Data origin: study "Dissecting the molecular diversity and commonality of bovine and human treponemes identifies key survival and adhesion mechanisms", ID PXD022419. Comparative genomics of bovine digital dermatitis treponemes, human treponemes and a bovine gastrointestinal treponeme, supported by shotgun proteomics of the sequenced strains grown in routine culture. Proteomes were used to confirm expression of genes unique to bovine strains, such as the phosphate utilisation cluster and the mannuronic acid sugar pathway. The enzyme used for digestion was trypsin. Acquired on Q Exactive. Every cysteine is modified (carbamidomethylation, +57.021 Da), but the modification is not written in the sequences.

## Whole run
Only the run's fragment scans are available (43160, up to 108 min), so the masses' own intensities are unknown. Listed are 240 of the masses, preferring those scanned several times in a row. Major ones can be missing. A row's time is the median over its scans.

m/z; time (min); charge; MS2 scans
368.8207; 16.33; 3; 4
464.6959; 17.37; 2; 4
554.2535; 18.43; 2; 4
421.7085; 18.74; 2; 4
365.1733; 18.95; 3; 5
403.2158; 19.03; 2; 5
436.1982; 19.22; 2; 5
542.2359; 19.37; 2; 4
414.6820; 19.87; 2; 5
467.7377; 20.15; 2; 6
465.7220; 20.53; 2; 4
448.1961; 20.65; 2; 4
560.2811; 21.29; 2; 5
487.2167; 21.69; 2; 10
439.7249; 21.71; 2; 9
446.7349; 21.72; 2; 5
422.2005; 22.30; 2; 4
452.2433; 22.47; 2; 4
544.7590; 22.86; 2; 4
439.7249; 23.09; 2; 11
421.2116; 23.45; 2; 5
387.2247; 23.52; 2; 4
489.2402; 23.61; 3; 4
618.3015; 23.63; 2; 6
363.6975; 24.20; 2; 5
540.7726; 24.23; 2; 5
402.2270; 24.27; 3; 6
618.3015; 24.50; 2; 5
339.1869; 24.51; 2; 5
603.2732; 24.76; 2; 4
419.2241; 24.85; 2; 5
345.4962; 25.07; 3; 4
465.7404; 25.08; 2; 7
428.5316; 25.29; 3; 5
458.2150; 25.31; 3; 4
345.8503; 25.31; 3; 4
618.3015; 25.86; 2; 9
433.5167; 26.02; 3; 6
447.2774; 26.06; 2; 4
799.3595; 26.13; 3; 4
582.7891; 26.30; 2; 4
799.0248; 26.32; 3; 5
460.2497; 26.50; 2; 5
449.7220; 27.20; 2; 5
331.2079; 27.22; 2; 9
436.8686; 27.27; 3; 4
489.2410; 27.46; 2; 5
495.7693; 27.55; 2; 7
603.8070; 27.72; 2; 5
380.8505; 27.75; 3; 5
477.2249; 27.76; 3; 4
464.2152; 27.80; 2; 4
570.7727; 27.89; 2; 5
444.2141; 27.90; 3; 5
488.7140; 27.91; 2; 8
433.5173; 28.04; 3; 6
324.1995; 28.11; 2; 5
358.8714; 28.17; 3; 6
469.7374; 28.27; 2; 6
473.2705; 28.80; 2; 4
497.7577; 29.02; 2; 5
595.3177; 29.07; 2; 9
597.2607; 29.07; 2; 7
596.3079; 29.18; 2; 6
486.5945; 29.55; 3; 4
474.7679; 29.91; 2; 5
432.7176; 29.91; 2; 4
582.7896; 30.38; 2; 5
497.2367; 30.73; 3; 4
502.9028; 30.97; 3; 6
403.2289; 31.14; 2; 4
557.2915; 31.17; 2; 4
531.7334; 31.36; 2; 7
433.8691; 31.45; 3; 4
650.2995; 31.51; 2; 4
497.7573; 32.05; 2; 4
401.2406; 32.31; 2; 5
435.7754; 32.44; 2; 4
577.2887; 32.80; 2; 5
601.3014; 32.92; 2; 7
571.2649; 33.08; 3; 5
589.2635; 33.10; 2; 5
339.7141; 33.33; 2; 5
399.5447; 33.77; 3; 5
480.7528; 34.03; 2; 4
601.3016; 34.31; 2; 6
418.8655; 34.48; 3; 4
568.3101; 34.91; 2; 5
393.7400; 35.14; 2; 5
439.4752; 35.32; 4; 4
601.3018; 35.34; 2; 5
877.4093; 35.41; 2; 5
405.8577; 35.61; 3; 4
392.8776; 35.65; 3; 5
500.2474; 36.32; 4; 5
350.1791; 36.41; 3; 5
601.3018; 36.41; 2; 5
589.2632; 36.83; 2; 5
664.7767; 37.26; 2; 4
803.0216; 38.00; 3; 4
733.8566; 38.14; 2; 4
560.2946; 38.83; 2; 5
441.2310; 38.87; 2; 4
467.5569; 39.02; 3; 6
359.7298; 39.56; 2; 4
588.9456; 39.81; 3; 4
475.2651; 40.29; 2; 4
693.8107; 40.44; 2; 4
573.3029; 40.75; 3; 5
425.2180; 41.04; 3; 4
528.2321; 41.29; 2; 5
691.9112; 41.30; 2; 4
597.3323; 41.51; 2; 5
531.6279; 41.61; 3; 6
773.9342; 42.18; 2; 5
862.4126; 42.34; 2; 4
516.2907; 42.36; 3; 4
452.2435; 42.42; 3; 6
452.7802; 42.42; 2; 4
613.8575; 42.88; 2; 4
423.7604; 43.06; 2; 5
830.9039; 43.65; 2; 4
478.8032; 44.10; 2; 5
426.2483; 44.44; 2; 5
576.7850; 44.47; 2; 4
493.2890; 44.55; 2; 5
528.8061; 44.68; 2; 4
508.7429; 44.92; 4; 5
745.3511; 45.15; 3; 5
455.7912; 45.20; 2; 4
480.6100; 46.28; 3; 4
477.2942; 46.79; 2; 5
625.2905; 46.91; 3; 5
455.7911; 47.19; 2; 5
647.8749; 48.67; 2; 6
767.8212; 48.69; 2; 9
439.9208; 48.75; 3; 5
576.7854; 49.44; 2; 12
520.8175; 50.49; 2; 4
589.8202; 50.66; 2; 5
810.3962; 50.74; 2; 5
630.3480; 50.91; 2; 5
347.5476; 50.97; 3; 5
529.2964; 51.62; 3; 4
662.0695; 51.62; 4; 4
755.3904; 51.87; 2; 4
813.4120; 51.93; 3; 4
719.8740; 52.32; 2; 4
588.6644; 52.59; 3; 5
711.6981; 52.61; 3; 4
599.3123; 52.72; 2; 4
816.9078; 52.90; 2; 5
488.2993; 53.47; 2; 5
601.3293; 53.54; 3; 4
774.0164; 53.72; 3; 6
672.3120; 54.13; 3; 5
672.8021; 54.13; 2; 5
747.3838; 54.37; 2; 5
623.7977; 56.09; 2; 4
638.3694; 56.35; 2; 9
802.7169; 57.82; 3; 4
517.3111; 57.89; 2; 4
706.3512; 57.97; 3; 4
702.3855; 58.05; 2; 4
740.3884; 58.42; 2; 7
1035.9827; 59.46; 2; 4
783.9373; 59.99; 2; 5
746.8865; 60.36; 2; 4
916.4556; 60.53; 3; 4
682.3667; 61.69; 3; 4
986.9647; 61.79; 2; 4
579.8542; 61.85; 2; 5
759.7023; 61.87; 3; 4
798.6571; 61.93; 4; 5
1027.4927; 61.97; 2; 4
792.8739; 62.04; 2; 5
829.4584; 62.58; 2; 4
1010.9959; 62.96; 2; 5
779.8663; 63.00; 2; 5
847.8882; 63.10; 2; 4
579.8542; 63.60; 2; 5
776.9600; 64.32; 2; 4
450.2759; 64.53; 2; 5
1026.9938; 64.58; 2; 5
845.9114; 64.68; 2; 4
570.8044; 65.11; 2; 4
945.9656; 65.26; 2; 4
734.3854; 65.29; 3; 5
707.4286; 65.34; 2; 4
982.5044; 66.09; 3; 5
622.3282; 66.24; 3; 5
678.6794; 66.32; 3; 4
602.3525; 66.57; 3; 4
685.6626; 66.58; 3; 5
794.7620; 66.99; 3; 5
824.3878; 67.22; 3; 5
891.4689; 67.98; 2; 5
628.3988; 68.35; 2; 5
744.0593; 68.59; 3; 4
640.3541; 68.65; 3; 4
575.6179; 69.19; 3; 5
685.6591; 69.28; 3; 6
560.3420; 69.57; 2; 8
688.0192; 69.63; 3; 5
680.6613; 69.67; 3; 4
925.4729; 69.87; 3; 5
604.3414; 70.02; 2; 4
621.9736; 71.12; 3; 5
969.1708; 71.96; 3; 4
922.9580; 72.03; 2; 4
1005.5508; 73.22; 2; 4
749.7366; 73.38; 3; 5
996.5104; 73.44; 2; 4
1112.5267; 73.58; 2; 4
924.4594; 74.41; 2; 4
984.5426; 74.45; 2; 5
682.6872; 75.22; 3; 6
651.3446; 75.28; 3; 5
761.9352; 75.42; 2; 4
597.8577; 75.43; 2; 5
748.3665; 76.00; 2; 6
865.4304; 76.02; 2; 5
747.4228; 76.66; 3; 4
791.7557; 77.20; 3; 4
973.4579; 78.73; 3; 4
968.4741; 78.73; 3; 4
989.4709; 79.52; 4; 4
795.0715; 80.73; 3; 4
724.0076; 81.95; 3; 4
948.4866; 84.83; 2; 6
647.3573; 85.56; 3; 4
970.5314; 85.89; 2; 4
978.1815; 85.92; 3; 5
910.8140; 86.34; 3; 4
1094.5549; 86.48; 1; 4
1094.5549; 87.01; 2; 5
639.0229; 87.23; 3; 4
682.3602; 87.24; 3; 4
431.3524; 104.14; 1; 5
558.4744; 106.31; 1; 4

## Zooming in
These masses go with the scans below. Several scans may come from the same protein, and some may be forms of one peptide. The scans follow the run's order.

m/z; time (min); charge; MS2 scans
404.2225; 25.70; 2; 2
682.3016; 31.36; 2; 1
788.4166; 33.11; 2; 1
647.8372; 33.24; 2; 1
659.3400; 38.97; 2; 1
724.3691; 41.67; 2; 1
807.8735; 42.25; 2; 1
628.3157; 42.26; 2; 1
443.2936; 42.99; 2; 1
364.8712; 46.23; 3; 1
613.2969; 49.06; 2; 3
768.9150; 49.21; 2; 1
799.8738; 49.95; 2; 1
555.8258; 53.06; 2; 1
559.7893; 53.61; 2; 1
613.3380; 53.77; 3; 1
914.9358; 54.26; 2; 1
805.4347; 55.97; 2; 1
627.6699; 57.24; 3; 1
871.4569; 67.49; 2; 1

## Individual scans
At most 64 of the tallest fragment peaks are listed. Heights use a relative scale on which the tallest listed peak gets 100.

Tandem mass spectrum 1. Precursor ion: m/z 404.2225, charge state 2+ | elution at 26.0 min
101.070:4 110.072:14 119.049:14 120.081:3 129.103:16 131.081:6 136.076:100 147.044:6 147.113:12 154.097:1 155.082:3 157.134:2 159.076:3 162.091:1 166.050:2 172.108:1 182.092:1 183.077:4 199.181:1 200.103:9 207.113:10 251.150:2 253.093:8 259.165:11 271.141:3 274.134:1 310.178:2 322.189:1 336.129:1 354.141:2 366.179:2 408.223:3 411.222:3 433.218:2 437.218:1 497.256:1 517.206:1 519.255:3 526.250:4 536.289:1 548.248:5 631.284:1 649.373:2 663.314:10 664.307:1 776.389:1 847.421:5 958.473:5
Ions assigned: 147.113 (y(1)) | 408.223 (y(4)) | 536.289 (y(5)) | 649.373 (y(6)) | 159.076 (b(2)) | 129.103 (y(1)-H2O) | 519.255 (y(5)-NH3) | 131.081 (a(2)) | 101.070 (Q immonium) | 120.081 (F immonium)
Proposed peptides:
1) SALQGGFK [0.75]

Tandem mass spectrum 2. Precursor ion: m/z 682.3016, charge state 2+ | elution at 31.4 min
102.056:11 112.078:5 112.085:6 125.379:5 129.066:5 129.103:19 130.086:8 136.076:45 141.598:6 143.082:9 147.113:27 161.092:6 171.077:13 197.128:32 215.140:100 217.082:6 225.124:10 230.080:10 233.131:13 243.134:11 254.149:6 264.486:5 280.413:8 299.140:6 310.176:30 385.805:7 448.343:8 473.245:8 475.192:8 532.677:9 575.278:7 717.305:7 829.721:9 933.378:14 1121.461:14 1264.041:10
Ions assigned: 147.113 (y(1)) | 310.176 (y(2)) | 473.245 (y(3)) | 717.305 (y(5)) | 933.378 (y(7)) | 1121.461 (y(9)) | 243.134 (b(2)) | 129.103 (y(1)-H2O) | 130.086 (y(1)-NH3) | 225.124 (b(2)-H2O) | 102.056 (a(1)) | 215.140 (a(2)) | 217.082 (SE internal) | 136.076 (Y immonium)
Proposed peptides:
1) ELSTSEEDYYK [0.99]

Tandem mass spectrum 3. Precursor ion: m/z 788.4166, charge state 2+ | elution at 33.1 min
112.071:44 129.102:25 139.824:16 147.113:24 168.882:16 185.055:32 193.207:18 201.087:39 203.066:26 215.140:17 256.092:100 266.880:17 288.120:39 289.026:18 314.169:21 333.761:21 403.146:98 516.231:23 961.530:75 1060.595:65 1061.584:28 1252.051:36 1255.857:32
Ions assigned: 147.113 (y(1)) | 961.530 (y(9)) | 1060.595 (y(10)) | 203.066 (b(2)) | 403.146 (b(4)) | 516.231 (b(5)) | 129.102 (y(1)-H2O) | 185.055 (b(2)-H2O) | 256.092 (b(3)-H2O) | 201.087 (AE internal) | 288.120 (SAE internal) | 314.169 (AEI internal)
Proposed peptides:
1) DSAEIVGLSNSEVKK [0.90]

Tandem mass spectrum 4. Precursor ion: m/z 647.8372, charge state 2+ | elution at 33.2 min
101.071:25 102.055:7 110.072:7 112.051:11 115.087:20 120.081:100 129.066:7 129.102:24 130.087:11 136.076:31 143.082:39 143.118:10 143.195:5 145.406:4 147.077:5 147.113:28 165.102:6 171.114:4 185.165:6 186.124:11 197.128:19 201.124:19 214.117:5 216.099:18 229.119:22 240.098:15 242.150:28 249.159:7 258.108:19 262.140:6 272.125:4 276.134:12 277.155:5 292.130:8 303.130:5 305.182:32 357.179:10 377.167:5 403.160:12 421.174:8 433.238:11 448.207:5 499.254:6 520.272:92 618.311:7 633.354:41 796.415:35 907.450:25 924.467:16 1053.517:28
Ions assigned: 147.113 (y(1)) | 305.182 (y(3)) | 433.238 (y(4)) | 520.272 (y(5)) | 633.354 (y(6)) | 796.415 (y(7)) | 924.467 (y(8)) | 1053.517 (y(9)) | 143.082 (b(2)) | 242.150 (b(3)) | 499.254 (b(5)) | 129.102 (y(1)-H2O) | 130.087 (y(1)-NH3) | 201.124 (y(2)-NH3) | 907.450 (y(8)-NH3) | 115.087 (a(2)) | 143.118 (AV-CO internal) | 171.114 (AV internal) | 216.099 (SQ internal) | 229.119 (VE internal) | 240.098 (EQ-H2O internal) | 249.159 (YI-CO internal) | 258.108 (EQ internal) | 277.155 (YI internal) | 292.130 (QY internal) | 303.130 (SQS internal) | 357.179 (VEQ internal) | 403.160 (EQY-H2O internal) | 421.174 (EQY internal) | 101.071 (Q immonium) | 102.055 (E immonium) | 136.076 (Y immonium)
Proposed peptides:
1) AAVEQYISQSAK [0.99]

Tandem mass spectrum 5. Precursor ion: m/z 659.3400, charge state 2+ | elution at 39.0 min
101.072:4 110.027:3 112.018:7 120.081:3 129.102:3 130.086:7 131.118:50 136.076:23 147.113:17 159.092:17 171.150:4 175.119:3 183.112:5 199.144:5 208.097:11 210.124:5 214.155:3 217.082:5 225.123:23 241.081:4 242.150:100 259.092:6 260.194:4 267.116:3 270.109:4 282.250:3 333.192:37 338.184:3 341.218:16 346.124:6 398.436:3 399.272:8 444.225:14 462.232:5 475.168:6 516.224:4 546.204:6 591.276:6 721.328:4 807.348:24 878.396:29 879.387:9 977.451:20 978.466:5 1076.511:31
Ions assigned: 147.113 (y(1)) | 333.192 (y(2)) | 462.232 (y(3)) | 591.276 (y(4)) | 807.348 (y(6)) | 878.396 (y(7)) | 977.451 (y(8)) | 1076.511 (y(9)) | 242.150 (b(2)) | 341.218 (b(3)) | 129.102 (y(1)-H2O) | 130.086 (y(1)-NH3) | 444.225 (y(3)-H2O) | 225.123 (b(2)-NH3) | 214.155 (a(2)) | 171.150 (VV-CO internal) | 199.144 (VV internal) | 217.082 (SE internal) | 241.081 (EE-H2O internal) | 259.092 (EE internal) | 346.124 (SEE internal) | 475.168 (SEEE internal) | 101.072 (Q immonium) | 159.092 (W immonium)
Proposed peptides:
1) IQVVASEEEWK [0.99]

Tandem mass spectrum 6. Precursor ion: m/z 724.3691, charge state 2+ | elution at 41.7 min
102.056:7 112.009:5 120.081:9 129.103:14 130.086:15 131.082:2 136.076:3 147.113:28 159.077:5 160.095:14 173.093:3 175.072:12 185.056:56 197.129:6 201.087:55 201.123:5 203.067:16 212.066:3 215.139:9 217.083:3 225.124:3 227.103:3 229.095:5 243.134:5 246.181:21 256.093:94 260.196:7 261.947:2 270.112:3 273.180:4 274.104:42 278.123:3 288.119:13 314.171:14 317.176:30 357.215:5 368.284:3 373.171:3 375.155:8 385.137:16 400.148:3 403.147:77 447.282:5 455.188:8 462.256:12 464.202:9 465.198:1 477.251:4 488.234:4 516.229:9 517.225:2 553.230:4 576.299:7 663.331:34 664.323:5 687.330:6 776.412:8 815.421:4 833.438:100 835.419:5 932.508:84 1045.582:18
Against scan 3, this peptide measures about 128.10 Da lighter. Shared peaks include scan 3's b(2), b(4), b(5) and y(1). Moved by the same mass: that scan's y(9) to 833.438 (y(8) here), y(10) to 932.508 (y(9) here).
Ions assigned: 147.113 (y(1)) | 246.181 (y(2)) | 462.256 (y(4)) | 576.299 (y(5)) | 663.331 (y(6)) | 776.412 (y(7)) | 833.438 (y(8)) | 932.508 (y(9)) | 1045.582 (y(10)) | 203.067 (b(2)) | 274.104 (b(3)) | 403.147 (b(4)) | 516.229 (b(5)) | 129.103 (y(1)-H2O) | 130.086 (y(1)-NH3) | 357.215 (y(3)-H2O) | 815.421 (y(8)-H2O) | 185.056 (b(2)-H2O) | 256.093 (b(3)-H2O) | 385.137 (b(4)-H2O) | 175.072 (a(2)) | 488.234 (a(5)) | 131.082 (SA-CO internal) | 159.077 (SA internal) | 173.093 (AE-CO internal) | 201.087 (AE internal) | 201.123 (LS internal) | 215.139 (EI-CO internal) | 217.083 (SE internal) | 225.124 (EI-H2O internal) | 243.134 (EI internal) | 288.119 (SAE internal) | 314.171 (AEI internal) | 102.056 (E immonium)
Proposed peptides:
1) DSAEIVGLSNSEVK [0.99]

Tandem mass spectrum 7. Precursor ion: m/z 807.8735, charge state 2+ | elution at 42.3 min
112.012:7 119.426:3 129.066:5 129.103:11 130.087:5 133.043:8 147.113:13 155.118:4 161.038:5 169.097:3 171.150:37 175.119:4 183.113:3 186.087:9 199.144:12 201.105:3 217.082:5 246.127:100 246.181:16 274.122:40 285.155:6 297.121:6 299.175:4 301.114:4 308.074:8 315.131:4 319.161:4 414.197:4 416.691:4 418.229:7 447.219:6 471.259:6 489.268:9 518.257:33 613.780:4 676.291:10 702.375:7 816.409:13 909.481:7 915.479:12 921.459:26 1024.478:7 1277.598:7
Ions assigned: 147.113 (y(1)) | 246.181 (y(2)) | 418.229 (y(4)) | 489.268 (y(5)) | 921.459 (y(9)) | 274.122 (b(2)) | 129.103 (y(1)-H2O) | 130.087 (y(1)-NH3) | 471.259 (y(5)-H2O) | 133.043 (a(1)) | 246.127 (a(2)) | 129.066 (AG internal) | 169.097 (PA internal) | 308.074 (CM[Oxidation] internal)
Proposed peptides:
1) CILCM[Oxidation]PATYAGDVK [0.90]
Further peaks fit a co-eluting peptide: VVEGQSVVNAIAQGDK/2 at m/z 807.43, with 199.144 (b(2)) | 319.161 (y(3)) | 447.219 (y(4)) | 518.257 (y(5)) | 702.375 (y(7))

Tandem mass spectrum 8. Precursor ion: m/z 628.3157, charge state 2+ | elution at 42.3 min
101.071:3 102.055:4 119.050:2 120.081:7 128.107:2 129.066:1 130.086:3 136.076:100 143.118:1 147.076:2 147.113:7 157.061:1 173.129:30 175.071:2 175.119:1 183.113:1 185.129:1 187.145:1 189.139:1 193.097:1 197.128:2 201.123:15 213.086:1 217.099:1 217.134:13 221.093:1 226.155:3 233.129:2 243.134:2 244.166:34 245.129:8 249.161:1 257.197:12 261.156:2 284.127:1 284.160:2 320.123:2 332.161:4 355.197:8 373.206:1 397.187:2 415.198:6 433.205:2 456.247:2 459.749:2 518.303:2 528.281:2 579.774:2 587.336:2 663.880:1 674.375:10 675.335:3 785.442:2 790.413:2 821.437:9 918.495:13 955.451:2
Ions assigned: 147.113 (y(1)) | 244.166 (y(2)) | 373.206 (y(3)) | 587.336 (y(5)) | 674.375 (y(6)) | 821.437 (y(7)) | 918.495 (y(8)) | 459.749 (y(8)++) | 175.071 (b(2)) | 130.086 (y(1)-NH3) | 226.155 (y(2)-H2O) | 355.197 (y(3)-H2O) | 157.061 (b(2)-H2O) | 320.123 (b(3)-H2O) | 147.076 (a(2)) | 217.134 (PF-CO internal) | 243.134 (IE internal) | 245.129 (PF internal) | 332.161 (PFS internal) | 433.205 (PFST internal) | 675.335 (PFSTIE internal) | 102.055 (E immonium) | 120.081 (F immonium) | 136.076 (Y immonium)
Proposed peptides:
1) SSYPFSTIEPK [0.99]

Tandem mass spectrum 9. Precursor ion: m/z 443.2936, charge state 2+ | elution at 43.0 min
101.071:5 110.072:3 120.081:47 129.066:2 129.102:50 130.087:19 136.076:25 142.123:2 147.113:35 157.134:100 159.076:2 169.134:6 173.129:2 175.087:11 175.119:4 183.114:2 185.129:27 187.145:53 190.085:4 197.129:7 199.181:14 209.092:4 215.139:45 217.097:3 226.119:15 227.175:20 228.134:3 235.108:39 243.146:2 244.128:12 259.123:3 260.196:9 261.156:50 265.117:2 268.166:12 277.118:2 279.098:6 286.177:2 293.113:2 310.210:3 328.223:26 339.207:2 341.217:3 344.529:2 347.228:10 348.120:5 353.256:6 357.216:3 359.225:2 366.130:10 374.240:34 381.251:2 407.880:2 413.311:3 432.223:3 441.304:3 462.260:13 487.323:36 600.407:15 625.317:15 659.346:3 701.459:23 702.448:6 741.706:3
Ions assigned: 147.113 (y(1)) | 261.156 (y(2)) | 374.240 (y(3)) | 487.323 (y(4)) | 600.407 (y(5)) | 701.459 (y(6)) | 185.129 (b(2)) | 286.177 (b(3)) | 129.102 (y(1)-H2O) | 130.087 (y(1)-NH3) | 243.146 (y(2)-H2O) | 244.128 (y(2)-NH3) | 357.216 (y(3)-NH3) | 268.166 (b(3)-H2O) | 381.251 (b(4)-H2O) | 157.134 (a(2)) | 187.145 (LT-CO internal) | 197.129 (LT-H2O internal) | 199.181 (IL-CO internal) | 215.139 (LT internal) | 227.175 (IL internal) | 228.134 (LN internal) | 310.210 (LTI-H2O internal) | 328.223 (LTI internal) | 341.217 (LLN internal) | 441.304 (LTIL internal)
Proposed peptides:
1) ALTILLNK [0.99]

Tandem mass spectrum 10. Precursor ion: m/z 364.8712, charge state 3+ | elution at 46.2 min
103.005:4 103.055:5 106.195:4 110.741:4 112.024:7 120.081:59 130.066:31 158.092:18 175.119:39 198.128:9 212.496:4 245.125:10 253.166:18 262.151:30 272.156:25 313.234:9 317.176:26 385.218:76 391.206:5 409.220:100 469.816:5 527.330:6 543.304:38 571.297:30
Ions assigned: 175.119 (y(1)) | 262.151 (y(2)) | 409.220 (y(3)) | 385.218 (b(3)) | 571.297 (b(4)) | 158.092 (y(1)-NH3) | 245.125 (y(2)-NH3) | 391.206 (y(3)-H2O) | 253.166 (b(2)-NH3) | 543.304 (a(4)) | 120.081 (F immonium)
Proposed peptides:
1) LRDWIFSR [0.99]

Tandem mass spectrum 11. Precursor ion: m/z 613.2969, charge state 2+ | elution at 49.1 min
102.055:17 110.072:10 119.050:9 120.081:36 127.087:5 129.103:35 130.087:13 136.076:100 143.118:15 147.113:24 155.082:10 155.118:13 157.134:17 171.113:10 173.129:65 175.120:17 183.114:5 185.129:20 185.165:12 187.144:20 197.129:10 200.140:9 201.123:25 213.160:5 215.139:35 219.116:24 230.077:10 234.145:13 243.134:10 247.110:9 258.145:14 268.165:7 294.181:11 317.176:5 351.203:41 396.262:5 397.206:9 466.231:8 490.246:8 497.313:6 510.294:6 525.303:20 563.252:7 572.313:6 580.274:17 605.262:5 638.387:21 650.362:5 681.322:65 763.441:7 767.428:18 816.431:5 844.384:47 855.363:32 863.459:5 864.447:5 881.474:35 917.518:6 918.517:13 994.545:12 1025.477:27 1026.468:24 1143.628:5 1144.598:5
Ions assigned: 175.120 (y(1)) | 490.246 (y(3)) | 605.262 (y(4)) | 855.363 (y(6)) | 1025.477 (y(8)) | 201.123 (b(2)) | 258.145 (b(3)) | 183.114 (b(2)-H2O) | 173.129 (a(2)) | 102.055 (E immonium) | 136.076 (Y immonium)
Proposed peptides:
1) SLGLSYDWER [0.99]
Further peaks fit a co-eluting peptide: KPGIELENLYTNDGFK/3 at m/z 613.32, with 147.113 (y(1)) | 294.181 (y(2)) | 351.203 (y(3)) | 396.262 (b(4)) | 466.231 (y(4)) | 525.303 (b(5)) | 580.274 (y(5)) | 638.387 (b(6)) | 681.322 (y(6)) | 767.428 (b(7)) | 844.384 (y(7)) | 881.474 (b(8))

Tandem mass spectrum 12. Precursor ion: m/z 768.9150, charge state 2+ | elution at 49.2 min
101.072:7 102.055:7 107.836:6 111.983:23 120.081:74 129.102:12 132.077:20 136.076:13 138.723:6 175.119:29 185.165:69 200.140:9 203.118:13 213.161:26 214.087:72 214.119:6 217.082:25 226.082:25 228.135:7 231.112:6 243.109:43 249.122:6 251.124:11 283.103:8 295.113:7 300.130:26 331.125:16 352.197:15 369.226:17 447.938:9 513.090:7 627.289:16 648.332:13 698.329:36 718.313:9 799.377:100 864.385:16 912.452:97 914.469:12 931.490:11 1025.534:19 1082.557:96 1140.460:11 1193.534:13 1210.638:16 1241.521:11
Ions assigned: 175.119 (y(1)) | 627.289 (y(5)) | 698.329 (y(6)) | 799.377 (y(7)) | 912.452 (y(8)) | 1025.534 (y(9)) | 1082.557 (y(10)) | 1210.638 (y(11)) | 213.161 (b(2)) | 185.165 (a(2)) | 214.119 (VN internal) | 243.109 (NQ internal) | 295.113 (YM internal) | 300.130 (NQG internal) | 101.072 (Q immonium) | 136.076 (Y immonium)
Proposed peptides:
1) LVNQGLITASAYMR [0.99]

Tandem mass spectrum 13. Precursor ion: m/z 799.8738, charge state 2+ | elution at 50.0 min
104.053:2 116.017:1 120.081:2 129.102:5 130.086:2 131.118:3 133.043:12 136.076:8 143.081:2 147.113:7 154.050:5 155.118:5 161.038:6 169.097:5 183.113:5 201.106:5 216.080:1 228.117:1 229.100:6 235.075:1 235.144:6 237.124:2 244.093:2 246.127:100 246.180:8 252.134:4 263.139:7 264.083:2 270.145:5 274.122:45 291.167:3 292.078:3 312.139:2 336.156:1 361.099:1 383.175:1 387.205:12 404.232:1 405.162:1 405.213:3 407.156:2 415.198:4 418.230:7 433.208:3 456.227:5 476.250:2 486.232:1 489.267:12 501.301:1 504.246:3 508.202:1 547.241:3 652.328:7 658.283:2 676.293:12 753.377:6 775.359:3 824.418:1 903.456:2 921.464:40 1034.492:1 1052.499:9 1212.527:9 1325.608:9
Compared with scan 7, this peptide measures about 16.00 Da lighter. Recurring here: scan 7's b(2), y(1), y(2), y(4), y(5) and y(9).
Ions assigned: 147.113 (y(1)) | 246.180 (y(2)) | 418.230 (y(4)) | 489.267 (y(5)) | 652.328 (y(6)) | 753.377 (y(7)) | 824.418 (y(8)) | 921.464 (y(9)) | 1052.499 (y(10)) | 1212.527 (y(11)) | 1325.608 (y(12)) | 274.122 (b(2)) | 387.205 (b(3)) | 547.241 (b(4)) | 129.102 (y(1)-H2O) | 130.086 (y(1)-NH3) | 903.456 (y(9)-H2O) | 1034.492 (y(10)-H2O) | 133.043 (a(1)) | 246.127 (a(2)) | 169.097 (PA internal) | 201.106 (MP-CO internal) | 229.100 (MP internal) | 244.093 (AGD internal) | 252.134 (PAT-H2O internal) | 264.083 (CM-CO internal) | 270.145 (PAT internal) | 292.078 (CM internal) | 336.156 (ATY internal) | 405.162 (LCM internal) | 407.156 (YAGD internal) | 433.208 (PATY internal) | 504.246 (PATYA internal) | 104.053 (M immonium) | 136.076 (Y immonium)
Proposed peptides:
1) CILCMPATYAGDVK [0.99]

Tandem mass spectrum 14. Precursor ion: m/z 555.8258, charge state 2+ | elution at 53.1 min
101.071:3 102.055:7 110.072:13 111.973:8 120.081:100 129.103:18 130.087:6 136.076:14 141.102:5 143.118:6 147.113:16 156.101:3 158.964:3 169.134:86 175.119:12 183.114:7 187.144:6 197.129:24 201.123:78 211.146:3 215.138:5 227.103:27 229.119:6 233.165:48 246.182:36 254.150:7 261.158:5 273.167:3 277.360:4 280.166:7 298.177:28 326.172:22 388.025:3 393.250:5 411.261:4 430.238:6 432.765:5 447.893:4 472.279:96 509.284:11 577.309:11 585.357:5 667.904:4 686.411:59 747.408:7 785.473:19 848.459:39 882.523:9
Ions assigned: 147.113 (y(1)) | 246.182 (y(2)) | 472.279 (y(4)) | 585.357 (y(5)) | 686.411 (y(6)) | 785.473 (y(7)) | 882.523 (y(8)) | 229.119 (b(2)) | 326.172 (b(3)) | 129.103 (y(1)-H2O) | 130.087 (y(1)-NH3) | 432.765 (y(8)-H2O++) | 201.123 (a(2)) | 298.177 (a(3)) | 169.134 (PV-CO internal) | 187.144 (TL-CO internal) | 197.129 (PV internal) | 211.146 (LP internal) | 215.138 (TL internal) | 227.103 (PE internal) | 411.261 (LPVT internal) | 102.055 (E immonium)
Proposed peptides:
1) DLPVTLPEVK [0.99]

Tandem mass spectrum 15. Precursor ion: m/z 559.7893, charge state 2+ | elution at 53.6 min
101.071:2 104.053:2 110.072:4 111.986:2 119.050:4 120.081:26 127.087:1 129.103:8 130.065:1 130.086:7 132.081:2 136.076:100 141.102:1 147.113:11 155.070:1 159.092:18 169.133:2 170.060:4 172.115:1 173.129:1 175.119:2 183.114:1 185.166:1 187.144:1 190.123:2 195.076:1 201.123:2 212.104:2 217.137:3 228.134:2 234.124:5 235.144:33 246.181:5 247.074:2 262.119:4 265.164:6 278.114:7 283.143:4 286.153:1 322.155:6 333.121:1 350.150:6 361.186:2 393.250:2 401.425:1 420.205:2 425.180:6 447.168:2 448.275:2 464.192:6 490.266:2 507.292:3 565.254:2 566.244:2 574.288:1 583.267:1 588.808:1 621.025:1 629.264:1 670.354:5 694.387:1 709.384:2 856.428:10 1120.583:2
Ions assigned: 147.113 (y(1)) | 246.181 (y(2)) | 393.250 (y(3)) | 507.292 (y(4)) | 670.354 (y(5)) | 856.428 (y(6)) | 129.103 (y(1)-H2O) | 130.086 (y(1)-NH3) | 490.266 (y(4)-NH3) | 420.205 (y(6)-NH3++) | 235.144 (a(2)) | 234.124 (NF-CO internal) | 262.119 (NF internal) | 278.114 (YN internal) | 286.153 (VW internal) | 322.155 (WY-CO internal) | 350.150 (WY internal) | 361.186 (NFV internal) | 425.180 (YNF internal) | 464.192 (WYN internal) | 120.081 (F immonium) | 136.076 (Y immonium) | 159.092 (W immonium)
Proposed peptides:
1) YVWYNFVK [0.99]

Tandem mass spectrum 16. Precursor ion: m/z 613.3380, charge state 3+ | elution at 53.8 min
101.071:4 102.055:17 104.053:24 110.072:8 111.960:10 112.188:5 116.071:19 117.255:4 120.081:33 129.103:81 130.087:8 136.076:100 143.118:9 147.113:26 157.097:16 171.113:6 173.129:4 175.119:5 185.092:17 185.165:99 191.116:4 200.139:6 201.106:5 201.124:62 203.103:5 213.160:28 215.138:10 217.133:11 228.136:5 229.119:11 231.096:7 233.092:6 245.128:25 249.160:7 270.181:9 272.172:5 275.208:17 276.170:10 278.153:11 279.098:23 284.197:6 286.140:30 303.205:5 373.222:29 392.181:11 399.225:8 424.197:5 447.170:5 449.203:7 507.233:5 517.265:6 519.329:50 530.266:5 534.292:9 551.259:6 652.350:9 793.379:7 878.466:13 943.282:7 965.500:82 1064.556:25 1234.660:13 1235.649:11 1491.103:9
Ions assigned: 147.113 (y(1)) | 275.208 (y(2)) | 519.329 (y(4)) | 878.466 (y(7)) | 965.500 (y(8)) | 1064.556 (y(9)) | 1234.660 (y(11)) | 213.160 (b(2)) | 129.103 (y(1)-H2O) | 130.087 (y(1)-NH3) | 185.165 (a(2)) | 143.118 (LG-CO internal) | 171.113 (LG internal) | 201.124 (DL-CO internal) | 203.103 (TE-CO internal) | 217.133 (PF-CO internal) | 229.119 (DL internal) | 231.096 (TE internal) | 245.128 (PF internal) | 270.181 (GLV internal) | 276.170 (FK internal) | 279.098 (YD internal) | 284.197 (LGL internal) | 286.140 (DLG internal) | 373.222 (PFK internal) | 392.181 (LYD internal) | 399.225 (DLGL internal) | 447.170 (STEE internal) | 449.203 (YDLG internal) | 102.055 (E immonium) | 120.081 (F immonium) | 136.076 (Y immonium)
Proposed peptides:
1) VLYDLGLVSTEEPFKK [0.99]

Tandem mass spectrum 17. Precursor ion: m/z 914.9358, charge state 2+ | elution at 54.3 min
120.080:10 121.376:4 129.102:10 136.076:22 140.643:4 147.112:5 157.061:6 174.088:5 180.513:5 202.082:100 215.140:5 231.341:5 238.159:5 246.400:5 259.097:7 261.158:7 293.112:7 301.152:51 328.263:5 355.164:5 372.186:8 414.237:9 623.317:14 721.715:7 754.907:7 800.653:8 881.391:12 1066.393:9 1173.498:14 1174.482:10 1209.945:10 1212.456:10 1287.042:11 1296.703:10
Ions assigned: 147.112 (y(1)) | 261.158 (y(2)) | 623.317 (y(5)) | 881.391 (y(7)) | 1173.498 (y(9)) | 202.082 (b(2)) | 301.152 (b(3)) | 414.237 (b(4)) | 129.102 (y(1)-H2O) | 372.186 (y(3)-NH3) | 174.088 (a(2)) | 293.112 (YE internal) | 120.080 (F immonium) | 136.076 (Y immonium)
Proposed peptides:
1) SNVLEIYEEESFQNK [0.99]

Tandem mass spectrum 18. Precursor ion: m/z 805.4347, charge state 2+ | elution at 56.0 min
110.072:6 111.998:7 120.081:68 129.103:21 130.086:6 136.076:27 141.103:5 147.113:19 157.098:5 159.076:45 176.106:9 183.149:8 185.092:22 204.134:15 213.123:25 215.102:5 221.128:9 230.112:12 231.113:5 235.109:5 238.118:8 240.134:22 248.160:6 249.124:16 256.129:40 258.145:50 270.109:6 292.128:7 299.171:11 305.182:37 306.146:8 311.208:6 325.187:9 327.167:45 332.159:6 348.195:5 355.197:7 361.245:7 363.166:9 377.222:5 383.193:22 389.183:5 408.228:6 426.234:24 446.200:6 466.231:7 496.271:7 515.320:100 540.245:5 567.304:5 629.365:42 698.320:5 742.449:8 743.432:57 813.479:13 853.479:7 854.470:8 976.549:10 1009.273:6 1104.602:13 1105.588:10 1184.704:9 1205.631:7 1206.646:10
Ions assigned: 147.113 (y(1)) | 204.134 (y(2)) | 305.182 (y(3)) | 515.320 (y(5)) | 629.365 (y(6)) | 742.449 (y(7)) | 813.479 (y(8)) | 976.549 (y(9)) | 1104.602 (y(11)) | 159.076 (b(2)) | 258.145 (b(3)) | 129.103 (y(1)-H2O) | 130.086 (y(1)-NH3) | 240.134 (b(3)-H2O) | 157.098 (GV internal) | 221.128 (FT-CO internal) | 230.112 (TGA internal) | 231.113 (FT-H2O internal) | 235.109 (AY internal) | 249.124 (FT internal) | 292.128 (GAY internal) | 299.171 (AIN internal) | 306.146 (FTG internal) | 325.187 (INP internal) | 363.166 (GAYA internal) | 120.081 (F immonium) | 136.076 (Y immonium)
Proposed peptides:
1) TGVFTGAYAINPLTGK [0.99]
Further peaks fit a co-eluting peptide: SPAAVLSLQPGDIITK/2 at m/z 805.46, with 185.092 (b(2)) | 248.160 (y(2)) | 256.129 (b(3)) | 327.167 (b(4)) | 361.245 (y(3)) | 426.234 (b(5)) | 743.432 (y(7))

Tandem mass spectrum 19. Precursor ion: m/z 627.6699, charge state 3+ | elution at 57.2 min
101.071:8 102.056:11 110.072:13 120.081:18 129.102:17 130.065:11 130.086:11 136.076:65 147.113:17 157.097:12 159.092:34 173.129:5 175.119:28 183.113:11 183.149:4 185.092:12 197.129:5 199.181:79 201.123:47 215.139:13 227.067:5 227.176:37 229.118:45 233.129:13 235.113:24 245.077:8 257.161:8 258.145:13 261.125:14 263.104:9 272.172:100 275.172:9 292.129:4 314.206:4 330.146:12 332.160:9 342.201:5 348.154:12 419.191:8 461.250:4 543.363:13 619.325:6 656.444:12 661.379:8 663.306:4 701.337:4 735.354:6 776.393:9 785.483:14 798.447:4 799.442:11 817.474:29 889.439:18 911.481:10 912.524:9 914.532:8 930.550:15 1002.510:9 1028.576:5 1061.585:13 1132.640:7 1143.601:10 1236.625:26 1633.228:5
Ions assigned: 147.113 (y(1)) | 275.172 (y(2)) | 461.250 (y(3)) | 889.439 (y(7)) | 1002.510 (y(8)) | 1236.625 (y(10)) | 227.176 (b(2)) | 314.206 (b(3)) | 129.102 (y(1)-H2O) | 130.086 (y(1)-NH3) | 257.161 (y(2)-H2O) | 258.145 (y(2)-NH3) | 199.181 (a(2)) | 330.146 (SPY-H2O internal) | 332.160 (PYA internal) | 348.154 (SPY internal) | 419.191 (SPYA internal) | 663.306 (PHLGEE internal) | 101.071 (Q immonium) | 102.056 (E immonium) | 110.072 (H immonium) | 136.076 (Y immonium) | 159.092 (W immonium)
Proposed peptides:
1) LLSPYAPHLGEELWQK [0.99]

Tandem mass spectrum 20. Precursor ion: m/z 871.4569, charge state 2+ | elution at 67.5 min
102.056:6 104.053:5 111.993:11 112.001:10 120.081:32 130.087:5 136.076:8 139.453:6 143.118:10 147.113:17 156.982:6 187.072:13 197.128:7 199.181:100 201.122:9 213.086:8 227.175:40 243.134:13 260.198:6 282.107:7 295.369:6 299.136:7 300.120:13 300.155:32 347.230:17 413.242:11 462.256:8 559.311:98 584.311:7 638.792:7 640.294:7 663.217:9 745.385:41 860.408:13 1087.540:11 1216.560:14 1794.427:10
Ions assigned: 147.113 (y(1)) | 260.198 (y(2)) | 347.230 (y(3)) | 462.256 (y(4)) | 559.311 (y(5)) | 745.385 (y(6)) | 860.408 (y(7)) | 1087.540 (y(9)) | 227.175 (b(2)) | 413.242 (b(4)) | 130.087 (y(1)-NH3) | 199.181 (a(2)) | 187.072 (EG internal) | 201.122 (SI internal) | 213.086 (PD internal) | 243.134 (LE internal) | 282.107 (PDS-H2O internal) | 300.120 (PDS internal) | 300.155 (LEG internal) | 102.056 (E immonium)
Proposed peptides:
1) LLEGLENLDWPDSIK [0.99]

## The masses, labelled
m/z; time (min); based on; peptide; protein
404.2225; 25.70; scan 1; SALQGGFK (uncertain); tmk, if the peptide is right
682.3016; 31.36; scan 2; ELSTSEEDYYK; leuS
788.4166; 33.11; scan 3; DSAEIVGLSNSEVKK; DUF5058 domain-containing protein (S5ZKT9)
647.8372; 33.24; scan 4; AAVEQYISQSAK; leuS
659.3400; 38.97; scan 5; IQVVASEEEWK; leuS
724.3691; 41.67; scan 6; DSAEIVGLSNSEVK; DUF5058 domain-containing protein (S5ZKT9)
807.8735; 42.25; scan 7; CILCM[Oxidation]PATYAGDVK; Pyruvate, phosphate dikinase (A0AAE6IU69)
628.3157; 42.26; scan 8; SSYPFSTIEPK; leuS
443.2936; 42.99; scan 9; ALTILLNK; leuS
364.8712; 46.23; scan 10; LRDWIFSR; leuS
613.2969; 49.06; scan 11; SLGLSYDWER; leuS
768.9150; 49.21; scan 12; LVNQGLITASAYMR; leuS
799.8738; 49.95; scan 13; CILCMPATYAGDVK; Pyruvate, phosphate dikinase (A0AAE6IU69)
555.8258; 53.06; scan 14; DLPVTLPEVK; leuS
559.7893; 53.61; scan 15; YVWYNFVK; leuS
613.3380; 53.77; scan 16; VLYDLGLVSTEEPFKK; leuS
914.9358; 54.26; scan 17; SNVLEIYEEESFQNK; tmk
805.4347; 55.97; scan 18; TGVFTGAYAINPLTGK; leuS
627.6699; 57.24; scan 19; LLSPYAPHLGEELWQK; leuS
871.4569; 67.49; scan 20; LLEGLENLDWPDSIK; leuS

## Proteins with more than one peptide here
- Scans 2, 4, 5, 8, 9, 10, 11, 12, 14, 15, 16, 18, 19 and 20: 14 peptides of Leucine--tRNA ligase (leuS, S5ZV12, Treponema pedis). These scans cover residues 2-12, 117-137, 205-219, 282-293, 307-322, 363-373, 431-438, 463-472, 566-595, 706-713 and 750-773 of its 857 residues.
- Scans 3 and 6: 2 peptides of DUF5058 domain-containing protein (TPE_0676, S5ZKT9, Treponema pedis). These scans cover residues 37-51 of its 244 residues.